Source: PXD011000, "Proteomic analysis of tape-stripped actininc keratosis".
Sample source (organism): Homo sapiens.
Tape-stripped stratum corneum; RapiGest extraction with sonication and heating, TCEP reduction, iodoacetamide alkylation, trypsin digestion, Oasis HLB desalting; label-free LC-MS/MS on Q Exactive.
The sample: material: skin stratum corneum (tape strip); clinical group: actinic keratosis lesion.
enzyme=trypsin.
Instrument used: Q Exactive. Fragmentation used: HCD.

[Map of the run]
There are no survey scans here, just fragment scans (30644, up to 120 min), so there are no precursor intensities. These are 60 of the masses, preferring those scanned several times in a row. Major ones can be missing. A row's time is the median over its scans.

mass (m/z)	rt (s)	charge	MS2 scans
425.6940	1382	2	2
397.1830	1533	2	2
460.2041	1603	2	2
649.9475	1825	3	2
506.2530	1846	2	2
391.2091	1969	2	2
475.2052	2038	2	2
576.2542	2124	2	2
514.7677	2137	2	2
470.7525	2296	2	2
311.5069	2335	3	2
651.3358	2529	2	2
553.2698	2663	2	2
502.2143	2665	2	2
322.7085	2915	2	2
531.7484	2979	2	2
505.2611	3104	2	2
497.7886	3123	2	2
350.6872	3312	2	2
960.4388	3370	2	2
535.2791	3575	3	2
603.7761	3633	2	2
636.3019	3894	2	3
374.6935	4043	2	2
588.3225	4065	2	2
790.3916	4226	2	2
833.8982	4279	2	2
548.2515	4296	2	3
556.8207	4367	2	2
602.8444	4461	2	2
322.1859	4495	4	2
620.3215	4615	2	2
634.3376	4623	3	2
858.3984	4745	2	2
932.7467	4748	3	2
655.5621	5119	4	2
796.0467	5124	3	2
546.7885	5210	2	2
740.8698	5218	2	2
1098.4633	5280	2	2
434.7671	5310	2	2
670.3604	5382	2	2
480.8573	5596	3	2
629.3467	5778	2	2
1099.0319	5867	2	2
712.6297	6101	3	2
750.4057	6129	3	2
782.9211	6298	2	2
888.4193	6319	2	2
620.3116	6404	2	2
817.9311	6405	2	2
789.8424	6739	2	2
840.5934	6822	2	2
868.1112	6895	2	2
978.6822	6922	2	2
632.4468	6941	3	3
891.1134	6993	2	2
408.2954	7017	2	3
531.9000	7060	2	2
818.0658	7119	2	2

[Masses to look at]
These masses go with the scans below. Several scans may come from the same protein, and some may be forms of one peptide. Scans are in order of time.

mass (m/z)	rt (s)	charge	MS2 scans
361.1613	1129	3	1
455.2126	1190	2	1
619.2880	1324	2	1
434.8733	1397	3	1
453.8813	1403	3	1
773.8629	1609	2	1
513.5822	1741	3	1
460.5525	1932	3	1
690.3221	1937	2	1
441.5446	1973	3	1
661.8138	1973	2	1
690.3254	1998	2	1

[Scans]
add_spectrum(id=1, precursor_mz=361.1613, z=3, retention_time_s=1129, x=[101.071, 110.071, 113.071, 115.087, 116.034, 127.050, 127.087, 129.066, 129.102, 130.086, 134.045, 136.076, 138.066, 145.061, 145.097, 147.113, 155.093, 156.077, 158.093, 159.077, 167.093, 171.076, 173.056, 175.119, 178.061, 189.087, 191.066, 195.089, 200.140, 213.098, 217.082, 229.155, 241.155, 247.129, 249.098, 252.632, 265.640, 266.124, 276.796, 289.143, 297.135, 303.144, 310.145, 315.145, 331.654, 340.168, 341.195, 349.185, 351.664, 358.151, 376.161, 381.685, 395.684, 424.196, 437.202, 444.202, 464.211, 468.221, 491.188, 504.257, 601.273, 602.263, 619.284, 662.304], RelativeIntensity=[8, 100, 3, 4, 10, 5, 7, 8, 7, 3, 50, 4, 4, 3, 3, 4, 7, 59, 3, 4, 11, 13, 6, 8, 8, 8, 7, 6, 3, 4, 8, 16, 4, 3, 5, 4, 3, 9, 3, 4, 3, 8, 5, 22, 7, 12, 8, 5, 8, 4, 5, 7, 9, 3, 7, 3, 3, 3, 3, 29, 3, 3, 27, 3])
Matches: {"HQTTHGQTGD": 0.99}
Peaks accounted for: [(101.071, "imm Q"), (110.071, "imm H"), (116.034, "y1-H2O"), (134.045, "y1"), (173.056, "y2-H2O"), (191.066, "y2"), (249.098, "b2-NH3"), (266.124, "b2"), (303.144, "b5++"), (331.654, "b6++"), (358.151, "y7++"), (395.684, "b7++"), (424.196, "internal THGQ"), (437.202, "b8-H2O++"), (468.221, "b4"), (662.304, "b6")]

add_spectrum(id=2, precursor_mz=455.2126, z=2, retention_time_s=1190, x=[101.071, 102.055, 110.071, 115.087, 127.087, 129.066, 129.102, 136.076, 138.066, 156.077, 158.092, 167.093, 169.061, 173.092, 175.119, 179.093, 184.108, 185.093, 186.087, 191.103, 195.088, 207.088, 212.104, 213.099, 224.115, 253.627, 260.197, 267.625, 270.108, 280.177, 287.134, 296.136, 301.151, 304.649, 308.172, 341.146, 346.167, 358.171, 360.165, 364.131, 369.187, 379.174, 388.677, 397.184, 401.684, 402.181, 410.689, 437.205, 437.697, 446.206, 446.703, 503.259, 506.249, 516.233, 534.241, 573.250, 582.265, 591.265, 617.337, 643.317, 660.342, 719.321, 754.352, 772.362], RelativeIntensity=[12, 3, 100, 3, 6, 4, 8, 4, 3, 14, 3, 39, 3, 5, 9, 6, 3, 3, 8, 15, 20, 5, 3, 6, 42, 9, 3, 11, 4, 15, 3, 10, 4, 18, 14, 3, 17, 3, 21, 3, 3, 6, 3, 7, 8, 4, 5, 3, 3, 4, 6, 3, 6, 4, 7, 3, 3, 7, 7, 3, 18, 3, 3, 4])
Matches: {"HGTTHGQTA": 0.99}
Peaks accounted for: [(101.071, "imm Q"), (110.071, "imm H"), (158.092, "internal GQ-CO"), (167.093, "a2"), (173.092, "y2-H2O"), (186.087, "internal GQ"), (191.103, "y2"), (195.088, "b2"), (267.625, "b5++"), (287.134, "internal GQT"), (296.136, "b3"), (301.151, "y3-H2O"), (358.171, "y7++"), (360.165, "b7++"), (369.187, "a4"), (379.174, "b4-H2O"), (397.184, "b4"), (401.684, "b8-H2O++"), (410.689, "b8++"), (446.206, "precursor-H2O++"), (446.703, "precursor-NH3++"), (506.249, "a5"), (516.233, "b5-H2O"), (534.241, "b5"), (573.250, "b6-H2O"), (591.265, "b6"), (719.321, "b7"), (754.352, "y8-H2O"), (772.362, "y8")]

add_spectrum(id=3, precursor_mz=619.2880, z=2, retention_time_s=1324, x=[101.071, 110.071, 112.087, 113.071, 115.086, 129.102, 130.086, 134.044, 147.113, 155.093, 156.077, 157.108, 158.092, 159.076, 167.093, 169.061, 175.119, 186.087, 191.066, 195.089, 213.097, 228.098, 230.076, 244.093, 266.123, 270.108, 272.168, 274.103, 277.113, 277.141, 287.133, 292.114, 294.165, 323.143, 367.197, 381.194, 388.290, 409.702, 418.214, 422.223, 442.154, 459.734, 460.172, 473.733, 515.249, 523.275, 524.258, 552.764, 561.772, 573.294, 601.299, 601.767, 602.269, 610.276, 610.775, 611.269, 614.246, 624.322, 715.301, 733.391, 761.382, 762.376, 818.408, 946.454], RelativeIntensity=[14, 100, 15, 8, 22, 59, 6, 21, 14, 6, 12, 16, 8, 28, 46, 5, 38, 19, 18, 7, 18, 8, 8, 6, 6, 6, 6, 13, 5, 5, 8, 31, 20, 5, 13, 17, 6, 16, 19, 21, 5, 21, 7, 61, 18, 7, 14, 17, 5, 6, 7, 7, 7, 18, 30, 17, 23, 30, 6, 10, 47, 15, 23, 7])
Compared with scan 1, the neutral mass is about 156.10 Da heavier. The peaks in common include that scan's y1 and y2. Shifted by that mass, divided by the ion's charge: scan 1's b2 to 422.223 (b3 here), b4 to 624.322 (b5 here), b5++ to 381.194 (b6++ here), b6 to 818.408 (b7 here), b6++ to 409.702 (b7++ here).
Matches: {"RHQTTHGQTGD": 0.99}
Peaks accounted for: [(101.071, "imm Q"), (110.071, "imm H"), (112.087, "imm R-NH3"), (134.044, "y1"), (158.092, "internal GQ-CO"), (159.076, "internal TG"), (167.093, "internal HG-CO"), (186.087, "internal GQ"), (191.066, "y2"), (195.089, "internal HG"), (266.123, "internal HQ"), (274.103, "y3-H2O"), (277.141, "b2-NH3"), (287.133, "internal GQT"), (292.114, "y3"), (294.165, "b2"), (323.143, "internal HGQ"), (381.194, "b6++"), (409.702, "b7++"), (422.223, "b3"), (460.172, "y5-NH3"), (473.733, "b8++"), (515.249, "b9-H2O++"), (523.275, "b4"), (524.258, "b9++"), (552.764, "b10++"), (610.276, "precursor-H2O++"), (610.775, "precursor-NH3++"), (614.246, "y6"), (624.322, "b5"), (715.301, "y7"), (761.382, "b6"), (818.408, "b7"), (946.454, "b8")]

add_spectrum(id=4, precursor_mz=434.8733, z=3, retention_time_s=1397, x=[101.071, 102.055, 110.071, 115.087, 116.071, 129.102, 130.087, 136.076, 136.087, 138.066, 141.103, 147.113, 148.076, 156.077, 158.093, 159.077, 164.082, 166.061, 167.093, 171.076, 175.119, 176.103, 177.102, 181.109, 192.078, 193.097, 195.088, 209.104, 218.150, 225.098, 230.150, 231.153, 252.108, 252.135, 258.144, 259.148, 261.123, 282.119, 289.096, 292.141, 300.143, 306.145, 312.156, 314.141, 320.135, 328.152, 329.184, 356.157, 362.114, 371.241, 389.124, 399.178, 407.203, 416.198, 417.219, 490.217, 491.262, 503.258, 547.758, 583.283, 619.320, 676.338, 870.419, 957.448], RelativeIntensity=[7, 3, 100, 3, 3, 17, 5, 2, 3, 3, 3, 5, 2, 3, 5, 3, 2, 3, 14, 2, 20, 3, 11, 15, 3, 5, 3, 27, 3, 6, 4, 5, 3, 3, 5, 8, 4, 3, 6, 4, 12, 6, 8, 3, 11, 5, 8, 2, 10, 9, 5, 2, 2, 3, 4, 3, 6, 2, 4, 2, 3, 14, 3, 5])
Matches: {"HAHSGHGQSTQR": 0.99}
Peaks accounted for: [(101.071, "imm Q"), (110.071, "imm H"), (158.093, "y1-NH3"), (167.093, "internal GH-CO"), (175.119, "y1"), (181.109, "a2"), (195.088, "internal GH"), (209.104, "b2"), (225.098, "internal HS"), (252.108, "internal GHG"), (282.119, "internal HSG"), (314.141, "b6++"), (328.152, "b3-H2O"), (407.203, "y7++"), (490.217, "b5"), (491.262, "y4"), (547.758, "y10++"), (583.283, "y11++"), (619.320, "y5"), (676.338, "y6"), (870.419, "y8"), (957.448, "y9")]

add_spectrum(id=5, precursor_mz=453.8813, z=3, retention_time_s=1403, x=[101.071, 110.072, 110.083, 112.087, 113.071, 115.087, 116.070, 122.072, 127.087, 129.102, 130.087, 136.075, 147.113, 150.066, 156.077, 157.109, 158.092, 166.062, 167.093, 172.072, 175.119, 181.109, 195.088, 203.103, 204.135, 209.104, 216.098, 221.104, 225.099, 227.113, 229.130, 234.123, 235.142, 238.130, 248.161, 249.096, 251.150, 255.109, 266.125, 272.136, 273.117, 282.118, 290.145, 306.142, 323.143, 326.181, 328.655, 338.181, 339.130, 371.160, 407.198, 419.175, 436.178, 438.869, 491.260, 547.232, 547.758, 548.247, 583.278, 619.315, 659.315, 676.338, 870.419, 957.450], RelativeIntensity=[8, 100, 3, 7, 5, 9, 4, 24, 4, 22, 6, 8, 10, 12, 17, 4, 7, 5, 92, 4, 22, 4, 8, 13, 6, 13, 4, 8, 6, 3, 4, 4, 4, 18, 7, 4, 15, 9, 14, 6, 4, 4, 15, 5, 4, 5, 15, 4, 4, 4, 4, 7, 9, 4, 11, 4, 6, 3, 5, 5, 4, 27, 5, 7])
Compared with scan 4, this peptide measures about 57.02 Da heavier. Shared peaks include that scan's y4, y5, y6, y7++, y8, y9, y10++ and y11++. Shifted by that mass: scan 4's b2 to 266.125, b5 to 547.232.
Matches: {"(+57.02)-HAHSGHGQSTQR": 0.50, "H(+57.02)AHSGHGQSTQR": 0.40}
These differ only in where the modification sits.
Fragments explained for the leading candidate: [(101.071, "imm Q"), (110.072, "imm H"), (112.087, "imm R-NH3"), (157.109, "y1-H2O"), (158.092, "y1-NH3"), (167.093, "a1"), (175.119, "y1"), (181.109, "internal AH-CO"), (195.088, "b1"), (209.104, "internal AH"), (216.098, "internal QS"), (225.099, "internal HS"), (238.130, "a2"), (255.109, "internal GQS-H2O"), (266.125, "b2"), (273.117, "internal GQS"), (282.118, "internal HSG"), (371.160, "b7++"), (407.198, "y7++"), (491.260, "y4"), (547.232, "b5"), (547.758, "y10++"), (583.278, "y11++"), (619.315, "y5"), (659.315, "y6-NH3"), (676.338, "y6"), (870.419, "y8"), (957.450, "y9")]

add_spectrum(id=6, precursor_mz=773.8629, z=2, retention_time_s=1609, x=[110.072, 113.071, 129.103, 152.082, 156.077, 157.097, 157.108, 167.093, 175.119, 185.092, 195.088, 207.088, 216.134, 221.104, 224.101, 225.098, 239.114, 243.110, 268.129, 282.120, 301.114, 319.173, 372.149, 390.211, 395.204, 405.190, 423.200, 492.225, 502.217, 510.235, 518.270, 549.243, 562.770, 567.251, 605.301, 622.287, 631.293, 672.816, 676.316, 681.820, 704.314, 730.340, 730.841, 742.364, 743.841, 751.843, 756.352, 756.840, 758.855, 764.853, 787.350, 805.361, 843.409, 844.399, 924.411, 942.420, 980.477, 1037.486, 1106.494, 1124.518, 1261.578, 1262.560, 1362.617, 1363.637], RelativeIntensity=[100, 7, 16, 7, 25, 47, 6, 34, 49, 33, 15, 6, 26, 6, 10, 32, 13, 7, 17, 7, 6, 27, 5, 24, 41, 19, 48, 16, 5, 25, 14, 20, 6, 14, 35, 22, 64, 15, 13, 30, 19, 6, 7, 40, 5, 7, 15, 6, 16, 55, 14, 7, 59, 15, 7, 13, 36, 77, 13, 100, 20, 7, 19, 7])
Matches: {"SPTHSGHTHSQAGSR": 0.99}
Peaks accounted for: [(110.072, "imm H"), (157.097, "a2"), (157.108, "y1-H2O"), (167.093, "internal GH-CO"), (175.119, "y1"), (185.092, "b2"), (195.088, "internal GH"), (207.088, "internal HS-H2O"), (221.104, "internal TH-H2O"), (225.098, "internal HS"), (239.114, "internal TH"), (268.129, "b3-H2O"), (282.120, "internal HSG"), (319.173, "y3"), (390.211, "y4"), (395.204, "a4"), (405.190, "b4-H2O"), (423.200, "b4"), (492.225, "b5-H2O"), (510.235, "b5"), (518.270, "y5"), (549.243, "b6-H2O"), (562.770, "y11++"), (567.251, "b6"), (605.301, "y6"), (622.287, "y12-H2O++"), (631.293, "y12++"), (672.816, "y13-H2O++"), (676.316, "a7"), (681.820, "y13++"), (704.314, "b7"), (730.340, "y14++"), (730.841, "y14++ M+1"), (742.364, "y7"), (764.853, "precursor-H2O++"), (787.350, "b8-H2O"), (805.361, "b8"), (843.409, "y8"), (924.411, "b9-H2O"), (942.420, "b9"), (980.477, "y9"), (1037.486, "y10"), (1124.518, "y11"), (1261.578, "y12"), (1362.617, "y13")]

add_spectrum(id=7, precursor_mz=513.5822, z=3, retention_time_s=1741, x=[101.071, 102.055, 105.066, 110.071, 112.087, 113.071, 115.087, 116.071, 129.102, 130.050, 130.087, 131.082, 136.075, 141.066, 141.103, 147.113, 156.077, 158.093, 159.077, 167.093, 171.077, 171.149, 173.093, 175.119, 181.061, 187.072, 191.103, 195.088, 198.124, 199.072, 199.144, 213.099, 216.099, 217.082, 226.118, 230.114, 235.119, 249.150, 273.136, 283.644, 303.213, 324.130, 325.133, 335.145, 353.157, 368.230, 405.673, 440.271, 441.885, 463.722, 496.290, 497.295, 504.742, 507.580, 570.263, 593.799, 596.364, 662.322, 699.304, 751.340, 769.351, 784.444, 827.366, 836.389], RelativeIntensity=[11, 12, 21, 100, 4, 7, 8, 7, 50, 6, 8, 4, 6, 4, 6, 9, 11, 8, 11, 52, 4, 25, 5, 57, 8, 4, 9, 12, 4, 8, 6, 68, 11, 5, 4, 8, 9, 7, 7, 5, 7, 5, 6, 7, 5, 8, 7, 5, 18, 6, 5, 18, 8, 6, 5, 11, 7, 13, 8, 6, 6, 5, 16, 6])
Matches: {"SQHGESESTVH(+57.02)KR": 0.90}
Peaks accounted for: [(101.071, "imm Q"), (102.055, "imm E"), (110.071, "imm H"), (112.087, "imm R-NH3"), (158.093, "y1-NH3"), (175.119, "y1"), (199.072, "b2-NH3"), (216.099, "b2"), (249.150, "y3++"), (303.213, "y2"), (324.130, "internal HGE"), (335.145, "b3-H2O"), (353.157, "b3"), (441.885, "y11+++"), (497.295, "y3"), (507.580, "precursor-H2O+++"), (593.799, "y10++"), (596.364, "y4"), (662.322, "y11++"), (784.444, "y6")]

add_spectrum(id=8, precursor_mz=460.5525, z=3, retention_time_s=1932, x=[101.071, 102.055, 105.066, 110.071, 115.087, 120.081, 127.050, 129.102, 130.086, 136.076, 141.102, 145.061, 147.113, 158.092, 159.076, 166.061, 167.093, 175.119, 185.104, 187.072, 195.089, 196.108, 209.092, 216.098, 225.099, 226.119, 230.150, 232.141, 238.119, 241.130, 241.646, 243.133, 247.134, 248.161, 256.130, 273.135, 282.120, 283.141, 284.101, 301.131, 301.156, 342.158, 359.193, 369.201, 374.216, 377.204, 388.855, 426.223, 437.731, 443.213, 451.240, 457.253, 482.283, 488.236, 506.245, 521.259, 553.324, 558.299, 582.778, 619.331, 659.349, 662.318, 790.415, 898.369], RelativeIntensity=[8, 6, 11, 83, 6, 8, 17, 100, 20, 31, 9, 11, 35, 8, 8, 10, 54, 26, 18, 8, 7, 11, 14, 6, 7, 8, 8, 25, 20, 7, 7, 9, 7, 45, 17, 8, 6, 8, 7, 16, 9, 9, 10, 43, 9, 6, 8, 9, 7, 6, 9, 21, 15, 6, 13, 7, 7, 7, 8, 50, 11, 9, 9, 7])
Matches: {"SQH(+57.02)GESGSAIHGR": 0.55, "SQHGE(+57.02)SGSAIHGR": 0.10}
These differ only in where the modification sits.
Fragments explained for the leading candidate: [(101.071, "imm Q"), (102.055, "imm E"), (110.071, "imm H"), (158.092, "y1-NH3"), (175.119, "y1"), (185.104, "y3++"), (216.098, "b2"), (225.099, "b4-H2O++"), (232.141, "y2"), (241.646, "y4++"), (369.201, "y3"), (388.855, "y11+++"), (482.283, "y4"), (553.324, "y5"), (582.778, "y11++"), (898.369, "b9")]

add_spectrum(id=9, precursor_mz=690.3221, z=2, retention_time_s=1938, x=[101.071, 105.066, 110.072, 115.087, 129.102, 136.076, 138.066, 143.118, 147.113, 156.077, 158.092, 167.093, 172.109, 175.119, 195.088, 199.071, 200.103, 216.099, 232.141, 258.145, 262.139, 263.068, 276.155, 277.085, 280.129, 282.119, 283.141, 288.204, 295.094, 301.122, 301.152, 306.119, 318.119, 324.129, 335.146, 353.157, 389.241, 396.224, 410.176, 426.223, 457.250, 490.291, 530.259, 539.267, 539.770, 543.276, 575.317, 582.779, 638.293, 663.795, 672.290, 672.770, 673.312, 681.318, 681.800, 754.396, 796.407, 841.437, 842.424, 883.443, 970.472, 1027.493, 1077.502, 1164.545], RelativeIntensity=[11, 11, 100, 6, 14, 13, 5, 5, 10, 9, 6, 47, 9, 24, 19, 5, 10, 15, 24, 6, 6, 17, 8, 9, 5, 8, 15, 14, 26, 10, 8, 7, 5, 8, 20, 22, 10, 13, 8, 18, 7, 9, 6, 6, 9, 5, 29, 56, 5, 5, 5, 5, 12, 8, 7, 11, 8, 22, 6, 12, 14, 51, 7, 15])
Matches: {"SQHGESGSAIH(+57.02)GR": 0.90}
Peaks accounted for: [(101.071, "imm Q"), (110.072, "imm H"), (158.092, "y1-NH3"), (167.093, "internal HG-CO"), (175.119, "y1"), (195.088, "internal HG"), (199.071, "b2-NH3"), (216.099, "b2"), (232.141, "y2"), (306.119, "internal HGE-H2O"), (324.129, "internal HGE"), (335.146, "b3-H2O"), (353.157, "b3"), (410.176, "b4"), (426.223, "y3"), (582.779, "y11++"), (638.293, "y12-NH3++"), (681.318, "precursor-H2O++"), (754.396, "y7"), (970.472, "y9"), (1027.493, "y10"), (1164.545, "y11")]

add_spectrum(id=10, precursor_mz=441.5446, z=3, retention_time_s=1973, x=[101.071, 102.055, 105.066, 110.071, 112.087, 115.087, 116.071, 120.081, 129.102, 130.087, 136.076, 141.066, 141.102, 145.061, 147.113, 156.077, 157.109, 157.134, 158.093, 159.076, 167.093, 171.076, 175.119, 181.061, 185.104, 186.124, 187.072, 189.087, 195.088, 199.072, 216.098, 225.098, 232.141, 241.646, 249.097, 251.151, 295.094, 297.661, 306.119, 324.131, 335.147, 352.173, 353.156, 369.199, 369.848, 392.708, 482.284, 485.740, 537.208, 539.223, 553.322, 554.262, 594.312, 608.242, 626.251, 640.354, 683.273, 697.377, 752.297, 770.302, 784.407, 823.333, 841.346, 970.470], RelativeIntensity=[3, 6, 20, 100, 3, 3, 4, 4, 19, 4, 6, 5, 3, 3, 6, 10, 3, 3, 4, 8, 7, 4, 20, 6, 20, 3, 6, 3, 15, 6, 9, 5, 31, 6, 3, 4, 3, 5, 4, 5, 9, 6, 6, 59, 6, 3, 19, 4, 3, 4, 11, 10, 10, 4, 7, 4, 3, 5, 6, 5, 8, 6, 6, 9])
Relative to scan 9, the neutral mass is about 57.02 Da lighter. Shared peaks include that scan's b2, b3, y1 and y2. Moved by the same mass: scan 9's y3 to 369.199, y7 to 697.377, y10 to 970.470.
Matches: {"SQHGESGSAIHGR": 0.99}
Peaks accounted for: [(101.071, "imm Q"), (102.055, "imm E"), (110.071, "imm H"), (112.087, "imm R-NH3"), (141.066, "internal SA-H2O"), (145.061, "internal SG"), (157.109, "y1-H2O"), (158.093, "y1-NH3"), (159.076, "internal SA"), (167.093, "internal HG-CO"), (175.119, "y1"), (185.104, "y3++"), (187.072, "internal GE"), (195.088, "internal HG"), (199.072, "b2-NH3"), (216.098, "b2"), (232.141, "y2"), (241.646, "y4++"), (251.151, "internal IH"), (306.119, "internal HGE-H2O"), (324.131, "internal HGE"), (335.147, "b3-H2O"), (352.173, "y3-NH3"), (353.156, "b3"), (369.199, "y3"), (369.848, "y11+++"), (392.708, "y8++"), (482.284, "y4"), (485.740, "y10++"), (539.223, "b5"), (553.322, "y5"), (608.242, "b6-H2O"), (626.251, "b6"), (640.354, "y6"), (683.273, "b7"), (697.377, "y7"), (752.297, "b8-H2O"), (770.302, "b8"), (784.407, "y8"), (823.333, "b9-H2O"), (841.346, "b9"), (970.470, "y10")]

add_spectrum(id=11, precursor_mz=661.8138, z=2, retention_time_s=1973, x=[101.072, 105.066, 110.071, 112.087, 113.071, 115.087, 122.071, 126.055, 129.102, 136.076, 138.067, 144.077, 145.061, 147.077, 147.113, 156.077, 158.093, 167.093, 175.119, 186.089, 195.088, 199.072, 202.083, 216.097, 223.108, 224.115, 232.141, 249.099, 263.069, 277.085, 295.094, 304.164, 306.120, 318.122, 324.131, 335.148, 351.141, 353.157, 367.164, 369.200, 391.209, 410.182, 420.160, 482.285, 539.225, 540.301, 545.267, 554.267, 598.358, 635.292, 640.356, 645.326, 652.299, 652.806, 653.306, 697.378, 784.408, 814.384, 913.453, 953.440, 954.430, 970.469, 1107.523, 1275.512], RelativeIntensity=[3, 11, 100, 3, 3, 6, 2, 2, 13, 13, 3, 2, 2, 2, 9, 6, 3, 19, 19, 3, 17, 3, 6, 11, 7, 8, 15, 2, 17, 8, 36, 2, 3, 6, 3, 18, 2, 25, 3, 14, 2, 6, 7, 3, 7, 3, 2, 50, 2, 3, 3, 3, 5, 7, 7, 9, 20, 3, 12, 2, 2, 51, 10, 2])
Same neutral mass as scan 10, at another charge and at about the same time. Shared peaks include scan 10's y1, y2, y3, y4, y6, y7, y8 and y10.
Matches: {"SQHGESGSAIHGR": 0.99}
Peaks accounted for: [(101.072, "imm Q"), (110.071, "imm H"), (112.087, "imm R-NH3"), (145.061, "internal SG"), (158.093, "y1-NH3"), (167.093, "internal HG-CO"), (175.119, "y1"), (195.088, "internal HG"), (199.072, "b2-NH3"), (216.097, "b2"), (232.141, "y2"), (306.120, "internal HGE-H2O"), (324.131, "internal HGE"), (335.148, "b3-H2O"), (353.157, "b3"), (369.200, "y3"), (410.182, "b4"), (482.285, "y4"), (539.225, "b5"), (545.267, "y11-H2O++"), (554.267, "y11++"), (640.356, "y6"), (652.806, "precursor-H2O++"), (653.306, "precursor-NH3++"), (697.378, "y7"), (784.408, "y8"), (913.453, "y9"), (953.440, "y10-NH3"), (954.430, "b10"), (970.469, "y10"), (1107.523, "y11")]

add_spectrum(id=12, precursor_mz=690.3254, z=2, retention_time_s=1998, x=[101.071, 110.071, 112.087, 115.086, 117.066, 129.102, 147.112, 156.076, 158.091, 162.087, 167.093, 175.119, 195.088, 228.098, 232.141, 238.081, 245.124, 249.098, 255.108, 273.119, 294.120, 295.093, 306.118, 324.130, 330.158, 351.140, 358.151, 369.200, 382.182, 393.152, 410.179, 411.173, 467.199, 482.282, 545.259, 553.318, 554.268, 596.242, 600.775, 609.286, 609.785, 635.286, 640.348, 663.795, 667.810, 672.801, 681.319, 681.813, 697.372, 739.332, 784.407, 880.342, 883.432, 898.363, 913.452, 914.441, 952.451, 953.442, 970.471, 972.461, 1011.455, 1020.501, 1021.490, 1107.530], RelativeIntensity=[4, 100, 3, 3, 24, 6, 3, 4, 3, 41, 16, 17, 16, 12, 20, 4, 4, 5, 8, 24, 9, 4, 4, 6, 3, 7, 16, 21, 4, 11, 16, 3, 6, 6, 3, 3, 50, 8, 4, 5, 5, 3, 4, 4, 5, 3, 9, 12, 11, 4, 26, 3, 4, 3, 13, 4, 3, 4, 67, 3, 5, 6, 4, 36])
Relative to scan 11, this peptide measures about 57.02 Da heavier. Shared peaks include scan 11's y4, y6, y7, y8, y9, y10, y11 and y11++. Moved by the same mass: scan 11's b2 to 273.119, b3 to 410.179, b4 to 467.199, b5 to 596.242, b10 to 1011.455.
Matches: {"(+57.02)-SQHGESGSAIHGR": 0.70}
Peaks accounted for: [(101.071, "imm Q"), (110.071, "imm H"), (112.087, "imm R-NH3"), (117.066, "a1"), (158.091, "y1-NH3"), (167.093, "internal HG-CO"), (175.119, "y1"), (195.088, "internal HG"), (232.141, "y2"), (245.124, "a2"), (255.108, "b2-H2O"), (273.119, "b2"), (306.118, "internal HGE-H2O"), (324.130, "internal HGE"), (369.200, "y3"), (382.182, "a3"), (393.152, "b3-NH3"), (410.179, "b3"), (467.199, "b4"), (482.282, "y4"), (545.259, "y11-H2O++"), (553.318, "y5"), (554.268, "y11++"), (596.242, "b5"), (609.286, "y12-H2O++"), (609.785, "y12-NH3++"), (640.348, "y6"), (681.319, "precursor-H2O++"), (681.813, "precursor-NH3++"), (697.372, "y7"), (784.407, "y8"), (898.363, "b9"), (913.452, "y9"), (952.451, "y10-H2O"), (953.442, "y10-NH3"), (970.471, "y10"), (1011.455, "b10"), (1107.530, "y11")]

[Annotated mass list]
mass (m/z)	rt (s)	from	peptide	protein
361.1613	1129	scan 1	HQTTHGQTGD	FLG2
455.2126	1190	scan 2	HGTTHGQTA	FLG2
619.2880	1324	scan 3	RHQTTHGQTGD	FLG2
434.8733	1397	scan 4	HAHSGHGQSTQR	FLG2
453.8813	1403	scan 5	(+57.02)-HAHSGHGQSTQR (site uncertain)	FLG2
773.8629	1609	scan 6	SPTHSGHTHSQAGSR	FLG2
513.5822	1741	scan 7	SQHGESESTVH(+57.02)KR	FLG2
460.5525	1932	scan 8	SQH(+57.02)GESGSAIHGR (uncertain)	FLG2, if the peptide is right
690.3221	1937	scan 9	SQHGESGSAIH(+57.02)GR	FLG2
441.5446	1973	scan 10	SQHGESGSAIHGR	FLG2
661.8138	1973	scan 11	SQHGESGSAIHGR	FLG2
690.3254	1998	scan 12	(+57.02)-SQHGESGSAIHGR (uncertain)	FLG2, if the peptide is right

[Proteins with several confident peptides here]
- Scans 1, 2, 3, 4, 5, 6, 7, 9, 10 and 11: 7 peptides of Filaggrin-2 (FLG2, Q5D862). These scans cover residues 1906-1928, 1994-2002, 2082-2093, 2131-2143 and 2193-2207 of its 2391 residues. Scans 8 and 12 may belong here too.